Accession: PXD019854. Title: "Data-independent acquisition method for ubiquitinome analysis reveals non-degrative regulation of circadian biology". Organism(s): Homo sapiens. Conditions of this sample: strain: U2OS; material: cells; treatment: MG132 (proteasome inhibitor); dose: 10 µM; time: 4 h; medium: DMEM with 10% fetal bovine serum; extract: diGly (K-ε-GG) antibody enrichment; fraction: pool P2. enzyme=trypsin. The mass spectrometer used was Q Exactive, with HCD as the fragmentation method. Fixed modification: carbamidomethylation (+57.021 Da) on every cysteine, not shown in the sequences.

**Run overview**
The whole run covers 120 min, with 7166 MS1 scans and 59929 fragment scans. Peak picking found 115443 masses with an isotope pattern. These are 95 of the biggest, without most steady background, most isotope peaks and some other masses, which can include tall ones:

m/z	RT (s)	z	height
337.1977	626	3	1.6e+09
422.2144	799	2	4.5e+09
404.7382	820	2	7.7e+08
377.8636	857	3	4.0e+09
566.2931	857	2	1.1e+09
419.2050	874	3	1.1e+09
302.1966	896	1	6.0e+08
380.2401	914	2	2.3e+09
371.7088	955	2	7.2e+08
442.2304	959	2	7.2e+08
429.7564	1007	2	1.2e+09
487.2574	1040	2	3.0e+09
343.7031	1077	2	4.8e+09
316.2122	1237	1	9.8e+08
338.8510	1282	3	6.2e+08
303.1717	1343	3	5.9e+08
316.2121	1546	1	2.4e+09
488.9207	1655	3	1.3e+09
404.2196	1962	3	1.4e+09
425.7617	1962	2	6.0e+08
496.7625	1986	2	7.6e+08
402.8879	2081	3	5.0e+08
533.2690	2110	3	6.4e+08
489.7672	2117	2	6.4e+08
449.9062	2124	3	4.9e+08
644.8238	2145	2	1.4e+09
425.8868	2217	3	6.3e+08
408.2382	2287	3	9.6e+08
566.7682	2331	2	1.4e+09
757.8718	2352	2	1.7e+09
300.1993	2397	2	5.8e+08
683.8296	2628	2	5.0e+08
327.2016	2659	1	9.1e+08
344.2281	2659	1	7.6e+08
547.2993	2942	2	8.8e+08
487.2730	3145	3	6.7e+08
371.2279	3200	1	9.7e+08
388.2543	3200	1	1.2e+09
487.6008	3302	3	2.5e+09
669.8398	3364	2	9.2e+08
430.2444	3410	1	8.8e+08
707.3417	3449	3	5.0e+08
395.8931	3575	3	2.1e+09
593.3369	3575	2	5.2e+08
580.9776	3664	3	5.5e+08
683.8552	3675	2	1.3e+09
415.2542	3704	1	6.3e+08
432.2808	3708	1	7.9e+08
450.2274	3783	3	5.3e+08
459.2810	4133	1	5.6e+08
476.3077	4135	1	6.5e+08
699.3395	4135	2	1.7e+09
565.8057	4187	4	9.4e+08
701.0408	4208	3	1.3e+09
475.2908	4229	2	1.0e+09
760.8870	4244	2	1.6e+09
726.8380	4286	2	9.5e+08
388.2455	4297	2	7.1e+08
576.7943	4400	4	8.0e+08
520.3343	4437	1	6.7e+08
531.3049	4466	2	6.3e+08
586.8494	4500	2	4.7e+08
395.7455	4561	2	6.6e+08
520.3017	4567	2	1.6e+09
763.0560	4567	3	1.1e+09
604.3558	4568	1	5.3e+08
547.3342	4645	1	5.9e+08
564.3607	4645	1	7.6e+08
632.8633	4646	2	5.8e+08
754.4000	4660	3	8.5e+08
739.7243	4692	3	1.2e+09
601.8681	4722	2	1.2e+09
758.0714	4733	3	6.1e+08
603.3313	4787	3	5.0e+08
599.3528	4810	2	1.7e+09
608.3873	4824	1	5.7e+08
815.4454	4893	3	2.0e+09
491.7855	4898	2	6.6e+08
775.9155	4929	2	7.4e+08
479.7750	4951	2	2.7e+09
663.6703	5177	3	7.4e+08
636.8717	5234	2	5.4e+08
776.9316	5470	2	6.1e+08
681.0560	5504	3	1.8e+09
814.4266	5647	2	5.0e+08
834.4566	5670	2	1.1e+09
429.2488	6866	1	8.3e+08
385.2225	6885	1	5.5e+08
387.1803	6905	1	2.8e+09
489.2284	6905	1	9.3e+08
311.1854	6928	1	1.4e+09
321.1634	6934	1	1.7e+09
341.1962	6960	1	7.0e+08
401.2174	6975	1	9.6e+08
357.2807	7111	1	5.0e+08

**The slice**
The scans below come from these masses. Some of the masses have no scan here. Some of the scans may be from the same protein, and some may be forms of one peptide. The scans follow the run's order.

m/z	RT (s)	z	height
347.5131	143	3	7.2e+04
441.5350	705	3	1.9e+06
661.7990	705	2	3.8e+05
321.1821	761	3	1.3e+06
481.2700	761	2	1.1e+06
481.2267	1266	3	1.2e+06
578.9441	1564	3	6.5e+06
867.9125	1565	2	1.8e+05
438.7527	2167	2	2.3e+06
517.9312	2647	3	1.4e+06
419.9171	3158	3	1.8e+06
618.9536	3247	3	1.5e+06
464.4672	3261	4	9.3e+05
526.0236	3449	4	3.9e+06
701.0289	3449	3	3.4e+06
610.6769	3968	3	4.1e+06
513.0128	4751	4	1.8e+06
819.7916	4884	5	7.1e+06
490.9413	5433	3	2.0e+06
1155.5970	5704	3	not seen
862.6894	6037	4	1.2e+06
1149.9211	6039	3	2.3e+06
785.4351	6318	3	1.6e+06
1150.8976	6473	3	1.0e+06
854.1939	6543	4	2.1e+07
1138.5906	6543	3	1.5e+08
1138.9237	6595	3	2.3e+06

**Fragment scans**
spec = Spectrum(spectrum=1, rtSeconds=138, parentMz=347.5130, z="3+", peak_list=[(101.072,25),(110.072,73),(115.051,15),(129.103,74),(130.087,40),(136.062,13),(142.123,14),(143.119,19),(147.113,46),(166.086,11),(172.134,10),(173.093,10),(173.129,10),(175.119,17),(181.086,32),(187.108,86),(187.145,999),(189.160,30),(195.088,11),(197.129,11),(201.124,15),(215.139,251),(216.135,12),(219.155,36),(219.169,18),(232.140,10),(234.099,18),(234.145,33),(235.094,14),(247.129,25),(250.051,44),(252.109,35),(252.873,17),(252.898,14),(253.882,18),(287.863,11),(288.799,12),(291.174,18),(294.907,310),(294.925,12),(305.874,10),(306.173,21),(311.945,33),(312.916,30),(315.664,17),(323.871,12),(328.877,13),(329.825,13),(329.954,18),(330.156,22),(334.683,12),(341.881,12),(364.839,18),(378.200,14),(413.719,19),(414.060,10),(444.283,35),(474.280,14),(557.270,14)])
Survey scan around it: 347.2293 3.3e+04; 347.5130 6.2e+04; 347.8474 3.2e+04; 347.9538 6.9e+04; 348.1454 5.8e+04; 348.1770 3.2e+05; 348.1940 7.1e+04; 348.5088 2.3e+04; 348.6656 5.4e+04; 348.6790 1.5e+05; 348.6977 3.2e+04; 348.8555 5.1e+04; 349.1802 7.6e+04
Leading candidate: DVASGHK(gg)GR
Estimated confidence: 0.90
From: Neurogenic locus notch homolog protein 3 (NOTCH3, Q9UM47)
Annotation: H immonium at 110.072 | y1 at 175.119 | a2 at 187.108 | y2 at 232.140 | y4^2 at 306.173 | y5^2 at 334.683 | y6^2 at 378.200 | y7^2 at 413.719 | y3 at 474.280

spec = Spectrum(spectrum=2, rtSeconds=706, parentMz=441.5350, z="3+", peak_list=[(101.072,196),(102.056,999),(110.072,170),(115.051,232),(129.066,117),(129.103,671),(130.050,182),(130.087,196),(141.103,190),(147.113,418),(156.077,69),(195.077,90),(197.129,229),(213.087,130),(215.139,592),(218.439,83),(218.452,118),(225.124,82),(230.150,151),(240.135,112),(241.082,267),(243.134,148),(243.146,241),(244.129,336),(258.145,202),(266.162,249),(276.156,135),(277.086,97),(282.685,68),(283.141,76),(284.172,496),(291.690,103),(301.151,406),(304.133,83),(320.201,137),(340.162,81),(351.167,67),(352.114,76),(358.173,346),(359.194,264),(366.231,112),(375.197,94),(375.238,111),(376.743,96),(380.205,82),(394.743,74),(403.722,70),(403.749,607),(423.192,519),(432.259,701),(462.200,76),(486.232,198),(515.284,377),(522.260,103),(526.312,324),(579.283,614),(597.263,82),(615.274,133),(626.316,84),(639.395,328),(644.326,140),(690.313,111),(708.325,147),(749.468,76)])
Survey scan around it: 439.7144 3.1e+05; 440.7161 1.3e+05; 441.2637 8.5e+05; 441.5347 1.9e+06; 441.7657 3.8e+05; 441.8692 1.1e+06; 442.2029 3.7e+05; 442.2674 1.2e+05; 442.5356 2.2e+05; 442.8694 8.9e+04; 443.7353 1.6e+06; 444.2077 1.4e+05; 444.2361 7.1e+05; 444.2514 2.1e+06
Leading candidate: K(gg)DQEEGVM(ox)EK
Estimated confidence: 0.99
From: Metal cation symporter ZIP14 (SLC39A14, Q15043)
Annotation: Q immonium at 101.072 | E immonium at 102.056 | y1-H2O at 129.103 | y1-NH3 at 130.087 | y1 at 147.113 | y2-H2O at 258.145 | y2 at 276.156 | int. GVM(ox) at 304.133 | b2-H2O at 340.162 | b2 at 358.173 | y3-CH4SO at 359.194 | y3 at 423.192 | b3 at 486.232 | y5-CH4SO at 515.284 | y4 at 522.260 | y5 at 579.283 | b4-H2O at 597.263 | b4 at 615.274 | y6-CH4SO at 644.326 | y6-H2O at 690.313 | y6 at 708.325

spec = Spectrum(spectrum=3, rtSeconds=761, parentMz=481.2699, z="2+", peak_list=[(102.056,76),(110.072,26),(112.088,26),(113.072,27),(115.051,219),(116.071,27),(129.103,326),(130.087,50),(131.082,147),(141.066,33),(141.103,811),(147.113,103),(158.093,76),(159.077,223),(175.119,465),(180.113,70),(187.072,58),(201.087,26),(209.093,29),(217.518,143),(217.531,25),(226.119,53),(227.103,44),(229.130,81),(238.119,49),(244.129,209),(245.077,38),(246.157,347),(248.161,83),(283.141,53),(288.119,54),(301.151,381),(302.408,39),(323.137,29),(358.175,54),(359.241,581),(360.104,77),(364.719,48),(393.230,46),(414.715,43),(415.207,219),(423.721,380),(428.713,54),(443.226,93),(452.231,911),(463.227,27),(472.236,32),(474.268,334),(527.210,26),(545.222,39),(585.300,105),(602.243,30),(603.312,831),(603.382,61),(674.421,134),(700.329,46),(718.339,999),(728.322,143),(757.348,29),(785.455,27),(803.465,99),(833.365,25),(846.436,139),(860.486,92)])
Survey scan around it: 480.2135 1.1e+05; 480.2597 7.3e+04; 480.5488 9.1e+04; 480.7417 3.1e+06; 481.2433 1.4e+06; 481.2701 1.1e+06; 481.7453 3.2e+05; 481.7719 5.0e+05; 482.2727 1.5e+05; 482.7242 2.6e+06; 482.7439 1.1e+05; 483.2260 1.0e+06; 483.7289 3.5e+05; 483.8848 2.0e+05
Leading candidate: TGEAK(gg)LTK
Estimated confidence: 0.99
From: Ganglioside-induced differentiation-associated protein 2 (GDAP2, Q9NXN4)
Annotation: E immonium at 102.056 | y1-H2O at 129.103 | y1-NH3 at 130.087 | a2 at 131.082 | b2-H2O at 141.066 | y1 at 147.113 | b2 at 159.077 | y2 at 248.161 | b3 at 288.119 | b5^2 at 301.151 | y6-H2O^2 at 393.230 | y4 at 603.382 | y5 at 674.421 | y6-H2O at 785.455 | y6 at 803.465 | y7 at 860.486

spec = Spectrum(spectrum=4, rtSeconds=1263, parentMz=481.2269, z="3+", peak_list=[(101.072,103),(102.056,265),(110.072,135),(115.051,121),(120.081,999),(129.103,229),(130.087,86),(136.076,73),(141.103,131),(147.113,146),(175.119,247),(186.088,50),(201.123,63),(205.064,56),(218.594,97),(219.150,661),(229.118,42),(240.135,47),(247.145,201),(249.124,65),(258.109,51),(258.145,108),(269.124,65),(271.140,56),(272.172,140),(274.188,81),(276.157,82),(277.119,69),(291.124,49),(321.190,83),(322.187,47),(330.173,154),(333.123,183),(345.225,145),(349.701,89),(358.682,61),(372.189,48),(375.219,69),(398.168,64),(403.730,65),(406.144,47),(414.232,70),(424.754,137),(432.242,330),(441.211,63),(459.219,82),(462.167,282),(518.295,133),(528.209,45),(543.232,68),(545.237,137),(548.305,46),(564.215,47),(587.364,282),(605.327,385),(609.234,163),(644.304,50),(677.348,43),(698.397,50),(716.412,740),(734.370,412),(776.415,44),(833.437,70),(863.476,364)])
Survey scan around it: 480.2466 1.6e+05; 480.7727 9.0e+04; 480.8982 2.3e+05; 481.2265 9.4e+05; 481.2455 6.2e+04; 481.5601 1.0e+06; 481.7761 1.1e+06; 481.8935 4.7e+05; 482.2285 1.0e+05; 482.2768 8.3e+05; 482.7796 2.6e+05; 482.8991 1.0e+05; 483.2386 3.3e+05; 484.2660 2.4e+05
Leading candidate: M(ox)GQEFVESK(gg)EK
Estimated confidence: 0.99
From: Actin-binding protein WASF2 (WASF2, Q9Y6W5)
Annotation: Q immonium at 101.072 | E immonium at 102.056 | F immonium at 120.081 | y1-H2O at 129.103 | y1-NH3 at 130.087 | y1 at 147.113 | b2 at 205.064 | y2-H2O at 258.145 | b3-CH4SO at 269.124 | y2 at 276.157 | b3 at 333.123 | y5-H2O^2 at 358.682 | b4-CH4SO at 398.168 | int. ESK(gg)-H2O at 441.211 | int. ESK(gg) at 459.219 | b4 at 462.167 | y3 at 518.295 | b5-CH4SO at 545.237 | y4 at 605.327 | b5 at 609.234 | b6-CH4SO at 644.304 | y5 at 734.370 | y6 at 833.437

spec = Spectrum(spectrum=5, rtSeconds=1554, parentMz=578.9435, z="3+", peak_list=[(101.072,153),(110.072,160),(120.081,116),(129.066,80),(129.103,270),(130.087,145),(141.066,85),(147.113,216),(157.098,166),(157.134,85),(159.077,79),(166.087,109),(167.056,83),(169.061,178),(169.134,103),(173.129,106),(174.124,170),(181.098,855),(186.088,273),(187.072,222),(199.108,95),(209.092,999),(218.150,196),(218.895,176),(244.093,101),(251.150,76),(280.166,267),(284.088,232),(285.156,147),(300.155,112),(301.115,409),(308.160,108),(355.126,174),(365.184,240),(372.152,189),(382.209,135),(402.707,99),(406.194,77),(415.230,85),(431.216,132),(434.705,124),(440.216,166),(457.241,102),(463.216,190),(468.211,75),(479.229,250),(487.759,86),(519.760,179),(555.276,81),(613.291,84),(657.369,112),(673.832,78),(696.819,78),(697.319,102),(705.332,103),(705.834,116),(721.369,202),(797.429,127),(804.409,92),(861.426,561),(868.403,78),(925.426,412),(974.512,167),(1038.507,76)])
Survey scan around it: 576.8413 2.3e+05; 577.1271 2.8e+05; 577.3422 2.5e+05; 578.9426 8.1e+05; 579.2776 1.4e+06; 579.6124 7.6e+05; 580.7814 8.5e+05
Leading candidate: EPVGQDALGM(ox)K(gg)NM(ox)AK
Estimated confidence: 0.99
From: Neurogenic locus notch homolog protein 3 (NOTCH3, Q9UM47)
Annotation: Q immonium at 101.072 | y1-H2O at 129.103 | y1-NH3 at 130.087 | y1 at 147.113 | a2 at 199.108 | b2-H2O at 209.092 | y2 at 218.150 | int. VGQ at 285.156 | int. DAL at 300.155 | int. GQD at 301.115 | b3-H2O at 308.160 | y3 at 365.184 | int. GQDA at 372.152 | int. PVGQ at 382.209 | y6-CH4SO^2 at 402.707 | y4-CH4SO at 415.230 | y7-CH4SO^2 at 431.216 | y6^2 at 434.705 | y7^2 at 463.216 | y4 at 479.229 | y8-CH4SO^2 at 487.759 | y8^2 at 519.760 | y9^2 at 555.276 | y5-CH4SO at 657.369 | y12-NH3^2 at 696.819 | b7 at 697.319 | y12^2 at 705.332 | y12^2 13C at 705.834 | y5 at 721.369 | y6-CH4SO at 804.409 | y7-CH4SO at 861.426 | y6 at 868.403 | y7 at 925.426 | y8-CH4SO at 974.512 | y8 at 1038.507

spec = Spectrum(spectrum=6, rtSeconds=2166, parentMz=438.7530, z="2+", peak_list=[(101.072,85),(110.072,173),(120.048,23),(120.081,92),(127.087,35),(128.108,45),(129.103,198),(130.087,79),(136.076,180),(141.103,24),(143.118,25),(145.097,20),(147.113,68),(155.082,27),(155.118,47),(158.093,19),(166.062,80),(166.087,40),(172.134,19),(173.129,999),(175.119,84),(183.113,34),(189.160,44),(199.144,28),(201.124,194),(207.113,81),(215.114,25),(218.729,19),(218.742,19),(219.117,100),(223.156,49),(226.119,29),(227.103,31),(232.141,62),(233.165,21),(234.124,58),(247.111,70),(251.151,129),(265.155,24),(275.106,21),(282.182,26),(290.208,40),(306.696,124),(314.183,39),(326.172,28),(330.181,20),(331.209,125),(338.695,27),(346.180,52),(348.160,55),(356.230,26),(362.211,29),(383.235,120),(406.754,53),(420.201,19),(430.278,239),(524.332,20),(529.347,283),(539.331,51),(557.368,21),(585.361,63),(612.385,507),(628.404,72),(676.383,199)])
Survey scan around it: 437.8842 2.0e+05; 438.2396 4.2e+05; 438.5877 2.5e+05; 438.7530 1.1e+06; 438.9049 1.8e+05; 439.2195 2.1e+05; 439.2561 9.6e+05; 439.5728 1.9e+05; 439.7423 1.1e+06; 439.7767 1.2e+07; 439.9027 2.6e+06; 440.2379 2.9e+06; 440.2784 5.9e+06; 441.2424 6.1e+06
Leading candidate: TVM(ox)VVVGR
Estimated confidence: 0.99
From: Ganglioside-induced differentiation-associated protein 2 (GDAP2, Q9NXN4)
Annotation: y1-NH3 at 158.093 | a2 at 173.129 | y1 at 175.119 | b2-H2O at 183.113 | int. VV at 199.144 | b2 at 201.124 | y2-NH3 at 215.114 | int. VM(ox)-CO at 219.117 | y2 at 232.141 | int. VM(ox) at 247.111 | y6-CH4SO^2 at 306.696 | y3-NH3 at 314.183 | y6-NH3^2 at 330.181 | y3 at 331.209 | y6^2 at 338.695 | int. VM(ox)V at 346.180 | b3 at 348.160 | precursor-CH4SO^2 at 406.754 | y4 at 430.278 | y5 at 529.347 | y6-CH4SO at 612.385 | y6 at 676.383

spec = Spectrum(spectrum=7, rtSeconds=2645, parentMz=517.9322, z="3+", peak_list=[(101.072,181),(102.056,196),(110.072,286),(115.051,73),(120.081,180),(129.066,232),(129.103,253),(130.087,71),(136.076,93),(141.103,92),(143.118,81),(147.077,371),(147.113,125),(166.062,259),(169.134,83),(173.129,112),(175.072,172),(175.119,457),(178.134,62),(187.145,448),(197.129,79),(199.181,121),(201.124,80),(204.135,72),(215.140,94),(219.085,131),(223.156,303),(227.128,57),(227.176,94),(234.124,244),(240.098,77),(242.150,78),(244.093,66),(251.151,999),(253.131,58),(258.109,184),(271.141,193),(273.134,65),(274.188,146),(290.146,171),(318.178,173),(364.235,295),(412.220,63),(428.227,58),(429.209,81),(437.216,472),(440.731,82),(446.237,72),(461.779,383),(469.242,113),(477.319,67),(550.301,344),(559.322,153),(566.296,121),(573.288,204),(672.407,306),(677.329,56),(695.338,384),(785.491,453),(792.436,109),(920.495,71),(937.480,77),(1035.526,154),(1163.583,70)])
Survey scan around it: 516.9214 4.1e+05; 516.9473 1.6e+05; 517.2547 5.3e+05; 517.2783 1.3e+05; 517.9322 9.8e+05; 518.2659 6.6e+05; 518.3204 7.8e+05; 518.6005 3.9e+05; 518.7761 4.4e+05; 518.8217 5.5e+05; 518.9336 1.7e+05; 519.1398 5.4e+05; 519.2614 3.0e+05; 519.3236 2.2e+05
Leading candidate: SSTIQDQK(gg)LFDR
Estimated confidence: 0.99
From: Actin-binding protein WASF2 (WASF2, Q9Y6W5)
Annotation: Q immonium at 101.072 | F immonium at 120.081 | a2 at 147.077 | b2 at 175.072 | y1 at 175.119 | b3-H2O at 258.109 | y2 at 290.146 | y3 at 437.216 | y4 at 550.301 | y8-H2O^2 at 573.288 | y5 at 792.436 | y6 at 920.495 | y7 at 1035.526 | y8 at 1163.583
Another precursor seems to contribute: LHILLQNGK/2 at m/z 518.32, with y1 at 147.113 | y2 at 204.135 | b2 at 251.151 | y3 at 318.178 | b3 at 364.235 | y4 at 446.237 | b4 at 477.319 | y5 at 559.322 | y6 at 672.407 | y7 at 785.491

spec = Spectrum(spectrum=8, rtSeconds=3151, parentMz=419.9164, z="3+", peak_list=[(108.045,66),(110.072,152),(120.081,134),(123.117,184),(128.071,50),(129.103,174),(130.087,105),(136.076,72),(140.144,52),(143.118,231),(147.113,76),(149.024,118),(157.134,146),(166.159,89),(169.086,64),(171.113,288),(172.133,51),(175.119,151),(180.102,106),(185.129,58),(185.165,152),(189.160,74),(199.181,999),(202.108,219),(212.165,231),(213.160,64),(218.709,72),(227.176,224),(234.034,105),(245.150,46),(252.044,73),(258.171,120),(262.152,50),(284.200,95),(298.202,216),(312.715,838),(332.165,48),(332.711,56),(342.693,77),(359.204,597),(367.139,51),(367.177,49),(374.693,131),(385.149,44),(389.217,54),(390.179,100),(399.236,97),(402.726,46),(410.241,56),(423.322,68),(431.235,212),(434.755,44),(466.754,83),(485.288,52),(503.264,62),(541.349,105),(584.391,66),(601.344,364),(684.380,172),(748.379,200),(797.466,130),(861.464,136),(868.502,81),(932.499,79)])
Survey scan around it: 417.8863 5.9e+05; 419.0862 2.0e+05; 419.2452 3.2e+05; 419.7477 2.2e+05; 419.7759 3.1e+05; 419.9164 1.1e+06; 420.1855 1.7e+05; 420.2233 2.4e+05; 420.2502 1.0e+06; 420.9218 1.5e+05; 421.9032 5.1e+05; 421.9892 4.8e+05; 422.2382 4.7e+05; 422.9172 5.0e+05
Leading candidate: LIVALM(ox)K(gg)PSR
Estimated confidence: 0.99
From: Annexin A5 (ANXA5, P08758)
Annotation: y1 at 175.119 | a2 at 199.181 | b2 at 227.176 | y2 at 262.152 | int. IVA at 284.200 | int. ALM(ox) at 332.165 | y5-CH4SO^2 at 342.693 | y3 at 359.204 | y5^2 at 374.693 | y6-CH4SO^2 at 399.236 | y6^2 at 431.235 | y7-CH4SO^2 at 434.755 | y7^2 at 466.754 | int. LM(ox)K(gg) at 503.264 | y4 at 601.344 | y5-CH4SO at 684.380 | y5 at 748.379 | y6-CH4SO at 797.466 | y6 at 861.464 | y7-CH4SO at 868.502 | y7 at 932.499

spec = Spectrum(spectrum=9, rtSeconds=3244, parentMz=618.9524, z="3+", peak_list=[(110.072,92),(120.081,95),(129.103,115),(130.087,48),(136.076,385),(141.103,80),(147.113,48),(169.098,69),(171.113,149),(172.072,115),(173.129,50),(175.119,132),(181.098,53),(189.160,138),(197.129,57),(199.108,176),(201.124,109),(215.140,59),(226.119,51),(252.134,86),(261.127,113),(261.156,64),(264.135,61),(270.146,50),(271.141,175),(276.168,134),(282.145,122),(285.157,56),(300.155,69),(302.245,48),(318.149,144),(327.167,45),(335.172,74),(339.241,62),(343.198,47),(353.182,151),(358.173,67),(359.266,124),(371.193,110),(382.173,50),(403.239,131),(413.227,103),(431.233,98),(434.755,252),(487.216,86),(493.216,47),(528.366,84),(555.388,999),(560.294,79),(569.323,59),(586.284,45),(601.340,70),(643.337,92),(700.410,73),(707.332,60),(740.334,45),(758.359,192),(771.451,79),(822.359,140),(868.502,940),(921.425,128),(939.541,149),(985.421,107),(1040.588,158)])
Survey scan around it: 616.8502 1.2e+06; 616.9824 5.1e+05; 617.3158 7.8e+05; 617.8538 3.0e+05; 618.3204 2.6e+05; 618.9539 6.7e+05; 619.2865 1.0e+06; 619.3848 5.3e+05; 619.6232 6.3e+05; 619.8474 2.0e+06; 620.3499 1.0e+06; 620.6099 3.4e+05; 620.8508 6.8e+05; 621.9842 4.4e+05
Leading candidate: DK(gg)EVGNLYDM(ox)FHTR
Estimated confidence: 0.99
From: Deoxynucleoside triphosphate triphosphohydrolase SAMHD1 (SAMHD1, Q9Y3Z3)
Annotation: H immonium at 110.072 | F immonium at 120.081 | Y immonium at 136.076 | y1 at 175.119 | y2 at 276.168 | b2 at 358.173 | y3 at 413.227 | b3 at 487.216 | y7^2 at 493.216 | y4 at 560.294 | b4 at 586.284 | y5-CH4SO at 643.337 | y5 at 707.332 | y6-CH4SO at 758.359 | y6 at 822.359 | y7-CH4SO at 921.425 | y7 at 985.421
Another precursor seems to contribute: TPTAPAVNLAGAR/2 at m/z 619.85, with b2 at 199.108 | b3 at 300.155 | b4 at 371.193 | y6 at 601.340 | y7 at 700.410 | y8 at 771.451 | y9 at 868.502 | y10 at 939.541 | y11 at 1040.588

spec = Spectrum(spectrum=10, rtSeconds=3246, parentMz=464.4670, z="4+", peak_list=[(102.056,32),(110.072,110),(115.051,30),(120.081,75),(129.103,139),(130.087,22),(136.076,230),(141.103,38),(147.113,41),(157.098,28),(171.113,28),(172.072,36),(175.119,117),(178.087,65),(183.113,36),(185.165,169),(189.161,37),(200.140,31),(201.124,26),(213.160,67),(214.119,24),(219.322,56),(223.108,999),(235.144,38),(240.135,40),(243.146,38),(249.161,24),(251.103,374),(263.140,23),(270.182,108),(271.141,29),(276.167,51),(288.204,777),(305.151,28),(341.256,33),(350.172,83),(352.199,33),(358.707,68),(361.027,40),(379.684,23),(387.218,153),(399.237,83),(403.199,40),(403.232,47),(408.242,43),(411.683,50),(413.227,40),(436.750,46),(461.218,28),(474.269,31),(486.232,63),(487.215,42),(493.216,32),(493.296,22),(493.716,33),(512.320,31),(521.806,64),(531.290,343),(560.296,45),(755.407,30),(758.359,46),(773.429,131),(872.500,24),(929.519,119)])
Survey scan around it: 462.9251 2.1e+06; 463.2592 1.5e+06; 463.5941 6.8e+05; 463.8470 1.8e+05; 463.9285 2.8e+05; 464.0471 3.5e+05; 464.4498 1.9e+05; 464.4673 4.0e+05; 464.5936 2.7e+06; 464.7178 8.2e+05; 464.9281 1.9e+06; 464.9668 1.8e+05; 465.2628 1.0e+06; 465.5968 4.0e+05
Same neutral mass as scan 9, in a different charge state and at about the same time. The peaks in common include that scan's b3, y1, y2, y3, y4 and y7^2.
Leading candidate: DK(gg)EVGNLYDM(ox)FHTR
Estimated confidence: 0.90
From: Deoxynucleoside triphosphate triphosphohydrolase SAMHD1 (SAMHD1, Q9Y3Z3)
Annotation: E immonium at 102.056 | H immonium at 110.072 | F immonium at 120.081 | Y immonium at 136.076 | y1 at 175.119 | y2 at 276.167 | y6-CH4SO^2 at 379.684 | y6^2 at 411.683 | y3 at 413.227 | y7-CH4SO^2 at 461.218 | b3 at 487.215 | y7^2 at 493.216 | y7^2 13C at 493.716 | y4 at 560.296 | y6-CH4SO at 758.359

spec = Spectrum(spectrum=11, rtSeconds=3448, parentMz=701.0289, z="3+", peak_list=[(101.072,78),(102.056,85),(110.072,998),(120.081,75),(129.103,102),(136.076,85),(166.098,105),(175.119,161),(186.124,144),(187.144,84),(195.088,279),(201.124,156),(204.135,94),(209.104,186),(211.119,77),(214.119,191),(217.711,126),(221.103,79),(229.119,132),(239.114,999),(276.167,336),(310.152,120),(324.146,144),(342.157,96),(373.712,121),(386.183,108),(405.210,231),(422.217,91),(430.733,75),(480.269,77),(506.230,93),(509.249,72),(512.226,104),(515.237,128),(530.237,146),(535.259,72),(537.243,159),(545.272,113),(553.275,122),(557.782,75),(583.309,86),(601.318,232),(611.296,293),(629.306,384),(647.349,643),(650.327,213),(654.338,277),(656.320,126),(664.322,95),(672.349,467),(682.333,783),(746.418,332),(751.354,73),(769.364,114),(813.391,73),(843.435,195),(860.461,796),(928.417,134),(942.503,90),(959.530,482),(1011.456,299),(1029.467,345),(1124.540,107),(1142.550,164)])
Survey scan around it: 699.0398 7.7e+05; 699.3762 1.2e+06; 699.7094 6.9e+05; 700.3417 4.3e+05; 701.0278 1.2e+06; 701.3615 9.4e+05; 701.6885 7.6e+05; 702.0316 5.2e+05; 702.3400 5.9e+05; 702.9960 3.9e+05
Leading candidate: VENGHIYDTIVNVK(gg)ETR
Estimated confidence: 0.99
From: Solute carrier family 4 member 11 (SLC4A11, Q8NBS3)
Annotation: E immonium at 102.056 | H immonium at 110.072 | Y immonium at 136.076 | y1 at 175.119 | int. VN-CO at 186.124 | int. GH at 195.088 | a2 at 201.124 | int. VN at 214.119 | b2 at 229.119 | y2 at 276.167 | y5^2 at 373.712 | y3 at 405.210 | y6-NH3^2 at 422.217 | y6^2 at 430.733 | y7^2 at 480.269 | b9-H2O^2 at 506.230 | a5 at 509.249 | b9^2 at 515.237 | b5 at 537.243 | y4 at 647.349 | b6 at 650.327 | y5 at 746.418 | b7 at 813.391 | y6-NH3 at 843.435 | y6 at 860.461 | b8 at 928.417 | y7-NH3 at 942.503 | y7 at 959.530 | b9-H2O at 1011.456 | b9 at 1029.467 | b10-H2O at 1124.540 | b10 at 1142.550

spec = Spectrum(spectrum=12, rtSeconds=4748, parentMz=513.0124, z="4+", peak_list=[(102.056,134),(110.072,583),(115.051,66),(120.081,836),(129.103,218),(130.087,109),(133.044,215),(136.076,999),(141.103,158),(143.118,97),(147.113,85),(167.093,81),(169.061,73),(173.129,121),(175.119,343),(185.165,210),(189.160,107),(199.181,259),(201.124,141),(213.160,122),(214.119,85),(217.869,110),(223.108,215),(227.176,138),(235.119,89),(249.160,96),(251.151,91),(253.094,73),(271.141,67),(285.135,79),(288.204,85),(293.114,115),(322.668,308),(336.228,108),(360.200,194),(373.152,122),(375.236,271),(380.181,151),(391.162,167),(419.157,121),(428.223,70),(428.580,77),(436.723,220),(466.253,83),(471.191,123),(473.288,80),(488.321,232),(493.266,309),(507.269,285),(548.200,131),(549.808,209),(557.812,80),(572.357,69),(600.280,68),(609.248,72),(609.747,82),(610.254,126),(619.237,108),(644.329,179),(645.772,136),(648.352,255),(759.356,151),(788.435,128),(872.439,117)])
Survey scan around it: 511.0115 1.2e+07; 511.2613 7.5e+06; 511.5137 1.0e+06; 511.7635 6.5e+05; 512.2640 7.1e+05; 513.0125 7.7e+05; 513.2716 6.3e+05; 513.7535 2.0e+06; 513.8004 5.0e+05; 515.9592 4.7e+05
Leading candidate: EGSYEAAK(gg)ILLDHFANR as its M+1 isotope
Estimated confidence: 0.50
Could also be: EGSYEAAK(gg)LLLDHFANR as its M+1 isotope (confidence 0.50)
From: Neurogenic locus notch homolog protein 3 (NOTCH3, Q9UM47) (or a close relative)
Annotation, taking the likeliest candidate: a1 at 102.056 | H immonium at 110.072 | F immonium at 120.081 | Y immonium at 136.076 | b2-H2O at 169.061 | y1 at 175.119 | int. IL-CO at 199.181 | int. IL at 227.176 | int. DH at 253.094 | int. HF at 285.135 | int. YE at 293.114 | y5^2 at 322.668 | y3 at 360.200 | y6^2 at 380.181 | b4-H2O at 419.157 | y7^2 at 436.723 | y8^2 at 493.266 | y4 at 507.269 | b5-H2O at 548.200 | y9^2 at 549.808 | b6-H2O at 619.237 | y5 at 644.329 | y6 at 759.356 | y7 at 872.439

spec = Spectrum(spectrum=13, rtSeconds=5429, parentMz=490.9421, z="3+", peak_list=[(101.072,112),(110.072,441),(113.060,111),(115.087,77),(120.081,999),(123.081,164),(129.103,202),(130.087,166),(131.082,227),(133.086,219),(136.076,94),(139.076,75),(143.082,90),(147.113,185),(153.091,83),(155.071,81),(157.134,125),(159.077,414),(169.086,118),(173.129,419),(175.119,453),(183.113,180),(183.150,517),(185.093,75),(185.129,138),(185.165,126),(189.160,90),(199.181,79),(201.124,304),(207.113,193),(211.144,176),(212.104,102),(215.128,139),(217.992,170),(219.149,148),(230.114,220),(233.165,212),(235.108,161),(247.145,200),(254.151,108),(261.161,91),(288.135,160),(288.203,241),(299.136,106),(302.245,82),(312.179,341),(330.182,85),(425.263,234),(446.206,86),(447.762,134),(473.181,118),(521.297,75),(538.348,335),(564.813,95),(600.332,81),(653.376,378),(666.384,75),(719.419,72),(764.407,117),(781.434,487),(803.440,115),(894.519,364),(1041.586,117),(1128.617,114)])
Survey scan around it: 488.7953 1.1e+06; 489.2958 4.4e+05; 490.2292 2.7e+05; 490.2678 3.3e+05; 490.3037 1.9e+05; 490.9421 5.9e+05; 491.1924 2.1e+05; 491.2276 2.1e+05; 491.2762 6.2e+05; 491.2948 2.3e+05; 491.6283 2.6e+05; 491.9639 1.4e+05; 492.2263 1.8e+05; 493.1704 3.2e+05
Leading candidate: ISAASFLQDLIHR
Estimated confidence: 0.99
From: Metal cation symporter ZIP14 (SLC39A14, Q15043)
Annotation: Q immonium at 101.072 | H immonium at 110.072 | int. AA-CO at 115.087 | F immonium at 120.081 | int. SA-CO at 131.082 | int. AA at 143.082 | int. SA at 159.077 | a2 at 173.129 | y1 at 175.119 | b2-H2O at 183.113 | b2 at 201.124 | int. SF-CO at 207.113 | int. SAA-H2O at 212.104 | int. SAA at 230.114 | int. SF at 235.108 | b3-H2O at 254.151 | y4-NH3^2 at 261.161 | y2 at 312.179 | y3 at 425.263 | y7^2 at 447.762 | y8^2 at 521.297 | y4 at 538.348 | y9^2 at 564.813 | y10^2 at 600.332 | y5 at 653.376 | y6-NH3 at 764.407 | y6 at 781.434 | y7 at 894.519 | y8 at 1041.586 | y9 at 1128.617

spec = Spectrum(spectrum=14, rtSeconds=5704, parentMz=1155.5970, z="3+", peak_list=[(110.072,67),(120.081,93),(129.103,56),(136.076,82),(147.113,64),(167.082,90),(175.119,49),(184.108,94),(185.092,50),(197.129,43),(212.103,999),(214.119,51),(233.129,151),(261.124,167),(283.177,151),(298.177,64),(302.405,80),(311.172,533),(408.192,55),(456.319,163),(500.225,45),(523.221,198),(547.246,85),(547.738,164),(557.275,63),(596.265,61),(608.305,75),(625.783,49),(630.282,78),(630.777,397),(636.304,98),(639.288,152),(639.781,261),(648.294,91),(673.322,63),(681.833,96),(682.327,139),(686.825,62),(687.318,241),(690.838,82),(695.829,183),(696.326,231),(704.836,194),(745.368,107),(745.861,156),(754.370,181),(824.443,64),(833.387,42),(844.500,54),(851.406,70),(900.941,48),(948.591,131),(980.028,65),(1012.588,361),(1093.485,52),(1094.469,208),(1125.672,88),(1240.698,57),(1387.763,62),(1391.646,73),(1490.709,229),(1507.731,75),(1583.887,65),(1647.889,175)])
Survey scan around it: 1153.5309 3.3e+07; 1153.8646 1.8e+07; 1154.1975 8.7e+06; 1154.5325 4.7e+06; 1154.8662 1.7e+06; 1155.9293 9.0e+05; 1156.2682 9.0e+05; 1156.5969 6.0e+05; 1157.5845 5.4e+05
Leading candidate: QGPPHINHDDPSLVPNVPYFDLPAGLM(ox)APLVK
Estimated confidence: 0.90
From: Calcium homeostasis endoplasmic reticulum protein (CHERP, Q8IWX8)
Annotation: H immonium at 110.072 | F immonium at 120.081 | y1-H2O at 129.103 | Y immonium at 136.076 | y1 at 147.113 | int. PS-H2O at 167.082 | int. PN-CO at 184.108 | int. PS at 185.092 | int. VP at 197.129 | int. PN at 212.103 | int. NV at 214.119 | int. PY-CO at 233.129 | int. PY at 261.124 | int. PSL at 298.177 | int. VPN at 311.172 | int. PYF at 408.192 | y4 at 456.319 | b5-NH3 at 500.225 | int. PYFD at 523.221 | b10-H2O^2 at 547.246 | b10-NH3^2 at 547.738 | int. PAGLM(ox)A at 557.275 | b11-NH3^2 at 596.265 | int. PYFDL at 636.304 | b12-H2O^2 at 639.288 | b12-NH3^2 at 639.781 | b12^2 at 648.294 | b13-H2O^2 at 695.829 | b13-NH3^2 at 696.326 | b13^2 at 704.836 | b14-H2O^2 at 745.368 | b14-NH3^2 at 745.861 | b14^2 at 754.370 | y15^2 at 824.443 | y8 at 844.500 | b16-NH3^2 at 851.406 | b17-NH3^2 at 900.941 | y10-CH4SO at 948.591 | y10 at 1012.588 | b10-H2O at 1093.485 | b10-NH3 at 1094.469 | y11 at 1125.672 | y12 at 1240.698 | y13 at 1387.763 | b13-NH3 at 1391.646 | b14-NH3 at 1490.709 | b14 at 1507.731 | y15-CH4SO at 1583.887 | y15 at 1647.889

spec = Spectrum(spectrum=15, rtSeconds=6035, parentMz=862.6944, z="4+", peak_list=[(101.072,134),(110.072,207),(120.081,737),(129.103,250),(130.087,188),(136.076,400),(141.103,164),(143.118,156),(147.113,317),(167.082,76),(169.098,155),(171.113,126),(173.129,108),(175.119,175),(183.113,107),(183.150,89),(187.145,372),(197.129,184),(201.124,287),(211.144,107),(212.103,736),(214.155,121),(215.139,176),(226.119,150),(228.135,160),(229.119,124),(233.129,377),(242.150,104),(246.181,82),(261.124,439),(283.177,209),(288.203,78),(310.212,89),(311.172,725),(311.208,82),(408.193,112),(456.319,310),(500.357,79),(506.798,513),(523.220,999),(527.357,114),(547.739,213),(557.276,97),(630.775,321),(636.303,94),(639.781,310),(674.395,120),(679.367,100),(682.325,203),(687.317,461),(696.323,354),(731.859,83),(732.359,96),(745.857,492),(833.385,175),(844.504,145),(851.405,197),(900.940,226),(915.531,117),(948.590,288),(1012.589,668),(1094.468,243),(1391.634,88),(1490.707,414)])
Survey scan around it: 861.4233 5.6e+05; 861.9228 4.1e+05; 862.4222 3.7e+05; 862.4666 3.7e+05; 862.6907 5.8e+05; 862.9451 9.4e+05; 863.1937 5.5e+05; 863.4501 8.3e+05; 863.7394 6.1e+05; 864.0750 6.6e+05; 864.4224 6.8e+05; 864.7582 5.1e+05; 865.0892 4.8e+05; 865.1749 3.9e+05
Compared with scan 14, the neutral mass is about 17.02 Da lighter. Recurring here: that scan's y1, y4, y8 and y10. Shifted by that mass, divided by the ion's charge: that scan's b12^2 to 639.781, b13^2 to 696.323, b14 to 1490.707, b14^2 to 745.857.
Leading candidate: (pyro)-QGPPHINHDDPSLVPNVPYFDLPAGLM(ox)APLVK
Estimated confidence: 0.90
From: Calcium homeostasis endoplasmic reticulum protein (CHERP, Q8IWX8)
Annotation: Q immonium at 101.072 | H immonium at 110.072 | F immonium at 120.081 | y1-H2O at 129.103 | y1-NH3 at 130.087 | Y immonium at 136.076 | int. PA-CO at 141.103 | int. GL-CO at 143.118 | y1 at 147.113 | int. PA at 169.098 | int. GL at 171.113 | int. SL-CO at 173.129 | int. SL-H2O at 183.113 | int. LP-CO at 183.150 | int. VP at 197.129 | int. SL at 201.124 | int. LP at 211.144 | int. PN at 212.103 | int. PAG at 226.119 | int. IN at 228.135 | int. DL at 229.119 | int. PY-CO at 233.129 | int. AGL at 242.150 | y2 at 246.181 | int. PY at 261.124 | int. LVP at 310.212 | int. VPN at 311.172 | int. PYF at 408.193 | y4 at 456.319 | y10^2 at 506.798 | int. PYFD at 523.220 | y5 at 527.357 | b10^2 at 547.739 | int. PAGLM(ox)A at 557.276 | b12-H2O^2 at 630.775 | int. PYFDL at 636.303 | b12^2 at 639.781 | y6 at 674.395 | b13-H2O^2 at 687.317 | b13^2 at 696.323 | b14^2 at 745.857 | y8 at 844.504 | b16^2 at 851.405 | b17^2 at 900.940 | y9 at 915.531 | y10-CH4SO at 948.590 | y10 at 1012.589 | b10 at 1094.468 | b13 at 1391.634 | b14 at 1490.707

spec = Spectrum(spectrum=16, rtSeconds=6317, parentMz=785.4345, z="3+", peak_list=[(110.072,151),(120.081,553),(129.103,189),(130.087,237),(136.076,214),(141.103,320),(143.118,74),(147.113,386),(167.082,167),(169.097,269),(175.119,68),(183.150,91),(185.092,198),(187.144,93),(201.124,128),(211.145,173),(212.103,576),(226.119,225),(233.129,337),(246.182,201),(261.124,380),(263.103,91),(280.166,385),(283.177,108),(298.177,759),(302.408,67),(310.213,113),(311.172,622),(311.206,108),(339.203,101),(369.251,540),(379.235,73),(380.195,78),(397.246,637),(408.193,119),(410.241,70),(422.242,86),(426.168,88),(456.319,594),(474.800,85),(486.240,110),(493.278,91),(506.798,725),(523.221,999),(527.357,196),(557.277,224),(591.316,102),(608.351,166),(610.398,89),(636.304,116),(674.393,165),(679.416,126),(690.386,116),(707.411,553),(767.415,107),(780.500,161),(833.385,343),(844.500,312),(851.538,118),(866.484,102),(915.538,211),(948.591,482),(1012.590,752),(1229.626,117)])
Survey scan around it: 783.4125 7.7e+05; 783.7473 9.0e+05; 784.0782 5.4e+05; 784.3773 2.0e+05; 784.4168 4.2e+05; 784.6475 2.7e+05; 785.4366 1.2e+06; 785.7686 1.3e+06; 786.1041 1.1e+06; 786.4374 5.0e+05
Compared with scan 14, the neutral mass is about 1110.49 Da lighter. The peaks in common include that scan's y1, y4, y8 and y10. Moved by the same mass: scan 14's b14 to 397.246 (b4 here).
Leading candidate: PSLVPNVPYFDLPAGLM(ox)APLVK
Estimated confidence: 0.99
From: Calcium homeostasis endoplasmic reticulum protein (CHERP, Q8IWX8)
Annotation: F immonium at 120.081 | y1-H2O at 129.103 | y1-NH3 at 130.087 | Y immonium at 136.076 | int. PA-CO at 141.103 | y1 at 147.113 | b2-H2O at 167.082 | int. PA at 169.097 | int. LP-CO at 183.150 | b2 at 185.092 | int. SL at 201.124 | int. LP at 211.145 | int. PN at 212.103 | int. PAG at 226.119 | int. PY-CO at 233.129 | y2 at 246.182 | int. PY at 261.124 | int. FD at 263.103 | b3-H2O at 280.166 | b3 at 298.177 | int. LVP at 310.213 | int. VPN at 311.172 | int. LPAG at 339.203 | a4 at 369.251 | b4-H2O at 379.235 | b4 at 397.246 | int. PYF at 408.193 | int. VPNV at 410.241 | int. YFD at 426.168 | y4 at 456.319 | y10-CH4SO^2 at 474.800 | int. PAGLM(ox) at 486.240 | y10^2 at 506.798 | int. PYFD at 523.221 | y5 at 527.357 | int. PAGLM(ox)A at 557.277 | b6-NH3 at 591.316 | y6-CH4SO at 610.398 | int. PYFDL at 636.304 | y6 at 674.393 | a7 at 679.416 | b7-NH3 at 690.386 | b7 at 707.411 | y8-CH4SO at 780.500 | y8 at 844.500 | y9-CH4SO at 851.538 | y9 at 915.538 | y10-CH4SO at 948.591 | y10 at 1012.590 | b11 at 1229.626

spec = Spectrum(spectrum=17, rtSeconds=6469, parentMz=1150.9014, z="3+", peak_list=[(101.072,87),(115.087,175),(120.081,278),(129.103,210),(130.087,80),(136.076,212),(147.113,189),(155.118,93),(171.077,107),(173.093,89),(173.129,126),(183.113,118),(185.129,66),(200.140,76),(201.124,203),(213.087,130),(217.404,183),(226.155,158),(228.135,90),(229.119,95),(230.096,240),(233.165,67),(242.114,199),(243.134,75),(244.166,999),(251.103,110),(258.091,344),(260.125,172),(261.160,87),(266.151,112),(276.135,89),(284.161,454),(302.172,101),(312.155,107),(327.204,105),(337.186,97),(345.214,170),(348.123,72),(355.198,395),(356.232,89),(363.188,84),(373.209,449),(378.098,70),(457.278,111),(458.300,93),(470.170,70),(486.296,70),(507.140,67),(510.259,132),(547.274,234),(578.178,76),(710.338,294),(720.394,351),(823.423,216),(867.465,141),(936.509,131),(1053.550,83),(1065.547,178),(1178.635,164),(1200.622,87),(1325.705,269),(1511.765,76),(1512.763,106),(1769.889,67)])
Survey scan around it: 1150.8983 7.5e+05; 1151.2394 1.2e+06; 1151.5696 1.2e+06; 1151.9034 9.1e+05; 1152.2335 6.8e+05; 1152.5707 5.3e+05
Leading candidate: ISTAIDDM(ox)EAYTK(gg)LTDNIFLEILYSTDPK
Estimated confidence: 0.85
From: Deoxynucleoside triphosphate triphosphohydrolase SAMHD1 (SAMHD1, Q9Y3Z3)
Annotation: F immonium at 120.081 | y1-H2O at 129.103 | y1-NH3 at 130.087 | Y immonium at 136.076 | y1 at 147.113 | int. TA at 173.093 | a2 at 173.129 | b2-H2O at 183.113 | int. AI at 185.129 | int. NI-CO at 200.140 | b2 at 201.124 | int. DP at 213.087 | y2-H2O at 226.155 | int. NI at 228.135 | int. ID at 229.119 | int. IF-CO at 233.165 | int. STA-H2O at 242.114 | int. LE at 243.134 | y2 at 244.166 | int. YS at 251.103 | int. STA at 260.125 | int. IF at 261.160 | b3-H2O at 284.161 | b3 at 302.172 | a4 at 345.214 | int. M(ox)EA at 348.123 | b4-H2O at 355.198 | int. K(gg)L at 356.232 | b4 at 373.209 | int. DDM(ox) at 378.098 | int. TK(gg)L at 457.278 | a5 at 458.300 | b5 at 486.296 | int. DDM(ox)E at 507.140 | y5 at 547.274 | y6 at 710.338 | y7 at 823.423 | y8 at 936.509 | y9 at 1065.547 | y10 at 1178.635 | y11 at 1325.705

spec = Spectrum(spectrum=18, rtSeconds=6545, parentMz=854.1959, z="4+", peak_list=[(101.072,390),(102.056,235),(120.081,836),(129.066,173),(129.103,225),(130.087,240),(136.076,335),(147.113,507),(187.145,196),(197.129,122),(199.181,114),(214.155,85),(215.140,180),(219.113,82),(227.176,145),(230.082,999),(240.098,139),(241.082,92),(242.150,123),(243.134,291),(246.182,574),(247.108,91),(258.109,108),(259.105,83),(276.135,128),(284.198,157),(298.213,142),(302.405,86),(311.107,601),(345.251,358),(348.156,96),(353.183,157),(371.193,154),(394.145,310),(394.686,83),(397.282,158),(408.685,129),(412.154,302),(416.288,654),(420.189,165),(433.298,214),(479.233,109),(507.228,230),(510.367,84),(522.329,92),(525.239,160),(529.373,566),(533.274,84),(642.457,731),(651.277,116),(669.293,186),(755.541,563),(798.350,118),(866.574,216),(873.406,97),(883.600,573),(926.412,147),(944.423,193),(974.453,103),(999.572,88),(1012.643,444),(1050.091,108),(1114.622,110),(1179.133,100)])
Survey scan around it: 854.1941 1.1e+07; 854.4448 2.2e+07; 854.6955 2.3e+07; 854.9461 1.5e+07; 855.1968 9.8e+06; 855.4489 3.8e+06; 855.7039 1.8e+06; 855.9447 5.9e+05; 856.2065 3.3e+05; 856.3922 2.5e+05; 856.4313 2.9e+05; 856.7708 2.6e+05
Leading candidate: YM(ox)TISGFQIEETIDRETSGNLEQLLLAVVK
Estimated confidence: 0.99
From: Annexin A5 (ANXA5, P08758)
Annotation: Q immonium at 101.072 | E immonium at 102.056 | F immonium at 120.081 | y1-H2O at 129.103 | y1-NH3 at 130.087 | Y immonium at 136.076 | y1 at 147.113 | int. TI-CO at 187.145 | int. TI-H2O at 197.129 | int. LL-CO at 199.181 | int. QI-CO at 214.155 | int. TI at 215.140 | int. LL at 227.176 | int. EQ-H2O at 240.098 | int. QI at 242.150 | int. IE at 243.134 | y2 at 246.182 | b2-CH4SO at 247.108 | int. EQ at 258.109 | int. SGN at 259.105 | int. FQ at 276.135 | int. LAV at 284.198 | int. LLA at 298.213 | b2 at 311.107 | y3 at 345.251 | b3-CH4SO at 348.156 | int. QIE-H2O at 353.183 | int. QIE at 371.193 | b3-H2O at 394.145 | int. LLAV at 397.282 | b3 at 412.154 | y4 at 416.288 | int. SGFQ at 420.189 | b4-H2O at 507.228 | b4 at 525.239 | y5 at 529.373 | y6 at 642.457 | b6-H2O at 651.277 | b6 at 669.293 | y7 at 755.541 | b7-H2O at 798.350 | y8-NH3 at 866.574 | y8 at 883.600 | b8-H2O at 926.412 | b8 at 944.423 | y18^2 at 999.572 | y9 at 1012.643 | y19^2 at 1050.091 | y20^2 at 1114.622 | y21^2 at 1179.133

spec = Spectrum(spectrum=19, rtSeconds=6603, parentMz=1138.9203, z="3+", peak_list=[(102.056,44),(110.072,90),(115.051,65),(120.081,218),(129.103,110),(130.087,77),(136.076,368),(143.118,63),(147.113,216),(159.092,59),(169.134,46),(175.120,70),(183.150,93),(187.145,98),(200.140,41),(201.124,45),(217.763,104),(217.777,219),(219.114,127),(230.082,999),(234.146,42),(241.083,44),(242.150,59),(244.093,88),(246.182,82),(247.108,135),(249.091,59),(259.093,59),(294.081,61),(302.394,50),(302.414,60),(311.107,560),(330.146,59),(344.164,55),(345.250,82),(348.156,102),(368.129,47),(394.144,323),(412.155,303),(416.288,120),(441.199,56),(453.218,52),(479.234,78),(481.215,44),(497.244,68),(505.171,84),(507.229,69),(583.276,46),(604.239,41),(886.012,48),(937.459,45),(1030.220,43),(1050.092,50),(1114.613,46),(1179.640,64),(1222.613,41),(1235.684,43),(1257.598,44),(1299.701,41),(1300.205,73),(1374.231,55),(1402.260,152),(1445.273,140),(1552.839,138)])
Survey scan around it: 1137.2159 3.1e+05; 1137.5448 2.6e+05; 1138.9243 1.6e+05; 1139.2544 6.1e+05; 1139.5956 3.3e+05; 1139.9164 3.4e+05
Leading candidate: YM(ox)TISGFQIEETIDRETSGNLEQLLLAVVK as its M+1 isotope
Estimated confidence: 0.45
Could also be: YM(ox)TISGFQ(deam)IEETIDRETSGNLEQLLLAVVK (confidence 0.40)
From: Annexin A5 (ANXA5, P08758)
Annotation, taking the likeliest candidate: E immonium at 102.056 | F immonium at 120.081 | y1-H2O at 129.103 | y1-NH3 at 130.087 | Y immonium at 136.076 | y1 at 147.113 | y2 at 246.182 | b2-CH4SO at 247.108 | b2 at 311.107 | y3 at 345.250 | b3-CH4SO at 348.156 | b3-H2O at 394.144 | b3 at 412.155 | y4 at 416.288 | b4-H2O at 507.229 | y19^2 at 1050.092 | y20^2 at 1114.613 | y22^2 at 1235.684 | y23^2 at 1299.701 | y23^2 13C at 1300.205 | y26^2 at 1445.273

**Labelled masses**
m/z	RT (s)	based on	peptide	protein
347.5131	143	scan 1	DVASGHK(gg)GR	NOTCH3
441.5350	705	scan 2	K(gg)DQEEGVM(ox)EK	SLC39A14
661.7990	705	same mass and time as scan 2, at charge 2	K(gg)DQEEGVM(ox)EK	SLC39A14
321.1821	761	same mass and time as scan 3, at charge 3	TGEAK(gg)LTK	GDAP2
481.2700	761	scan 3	TGEAK(gg)LTK	GDAP2
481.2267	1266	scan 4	M(ox)GQEFVESK(gg)EK	WASF2
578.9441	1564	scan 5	EPVGQDALGM(ox)K(gg)NM(ox)AK	NOTCH3
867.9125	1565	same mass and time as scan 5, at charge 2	EPVGQDALGM(ox)K(gg)NM(ox)AK	NOTCH3
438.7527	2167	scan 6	TVM(ox)VVVGR	GDAP2
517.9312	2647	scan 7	SSTIQDQK(gg)LFDR	WASF2
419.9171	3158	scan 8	LIVALM(ox)K(gg)PSR	ANXA5
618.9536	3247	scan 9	DK(gg)EVGNLYDM(ox)FHTR	SAMHD1
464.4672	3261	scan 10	DK(gg)EVGNLYDM(ox)FHTR	SAMHD1
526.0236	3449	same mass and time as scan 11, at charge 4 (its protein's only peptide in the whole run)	VENGHIYDTIVNVK(gg)ETR	SLC4A11 (rests on one peptide)
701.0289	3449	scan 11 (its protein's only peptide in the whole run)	VENGHIYDTIVNVK(gg)ETR	SLC4A11 (rests on one peptide)
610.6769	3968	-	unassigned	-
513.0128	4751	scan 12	EGSYEAAK(gg)ILLDHFANR as its M+1 isotope (I or L uncertain)	NOTCH3 (or a close relative)
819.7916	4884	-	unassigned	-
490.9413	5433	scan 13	ISAASFLQDLIHR	SLC39A14
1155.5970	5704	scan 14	QGPPHINHDDPSLVPNVPYFDLPAGLM(ox)APLVK	CHERP
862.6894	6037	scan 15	(pyro)-QGPPHINHDDPSLVPNVPYFDLPAGLM(ox)APLVK	CHERP
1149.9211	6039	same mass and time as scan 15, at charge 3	(pyro)-QGPPHINHDDPSLVPNVPYFDLPAGLM(ox)APLVK	CHERP
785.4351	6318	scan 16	PSLVPNVPYFDLPAGLM(ox)APLVK	CHERP
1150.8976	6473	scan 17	ISTAIDDM(ox)EAYTK(gg)LTDNIFLEILYSTDPK	SAMHD1
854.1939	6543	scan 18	YM(ox)TISGFQIEETIDRETSGNLEQLLLAVVK	ANXA5
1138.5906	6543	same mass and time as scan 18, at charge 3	YM(ox)TISGFQIEETIDRETSGNLEQLLLAVVK	ANXA5
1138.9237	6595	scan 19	YM(ox)TISGFQIEETIDRETSGNLEQLLLAVVK as its M+1 isotope (uncertain)	ANXA5

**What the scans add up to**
- Scans 1, 5 and 12: 3 peptides of Neurogenic locus notch homolog protein 3 (NOTCH3, Q9UM47). These scans cover residues 1685-1693, 1695-1709 and 1982-1998 of its 2321 residues. 1 of the peptides could also come from a close relative.
- Scans 2 and 13: 2 peptides of Metal cation symporter ZIP14 (SLC39A14, Q15043). These scans cover residues 38-50 and 267-276 of its 492 residues.
- Scans 3 and 6: 2 peptides of Ganglioside-induced differentiation-associated protein 2 (GDAP2, Q9NXN4). These scans cover residues 109-116 and 351-358 of its 497 residues.
- Scans 4 and 7: 2 peptides of Actin-binding protein WASF2 (WASF2, Q9Y6W5). These scans cover residues 102-113 and 208-218 of its 498 residues.
- Scans 8, 18 and 19: 2 peptides of Annexin A5 (ANXA5, P08758). These scans cover residues 80-89 and 213-242 of its 320 residues.
- Scans 9, 10 and 17: 2 peptides of Deoxynucleoside triphosphate triphosphohydrolase SAMHD1 (SAMHD1, Q9Y3Z3). These scans cover residues 353-366 and 409-437 of its 626 residues.
- Scans 14, 15 and 16: 2 peptides of Calcium homeostasis endoplasmic reticulum protein (CHERP, Q8IWX8). These scans cover residues 629-660 of its 916 residues.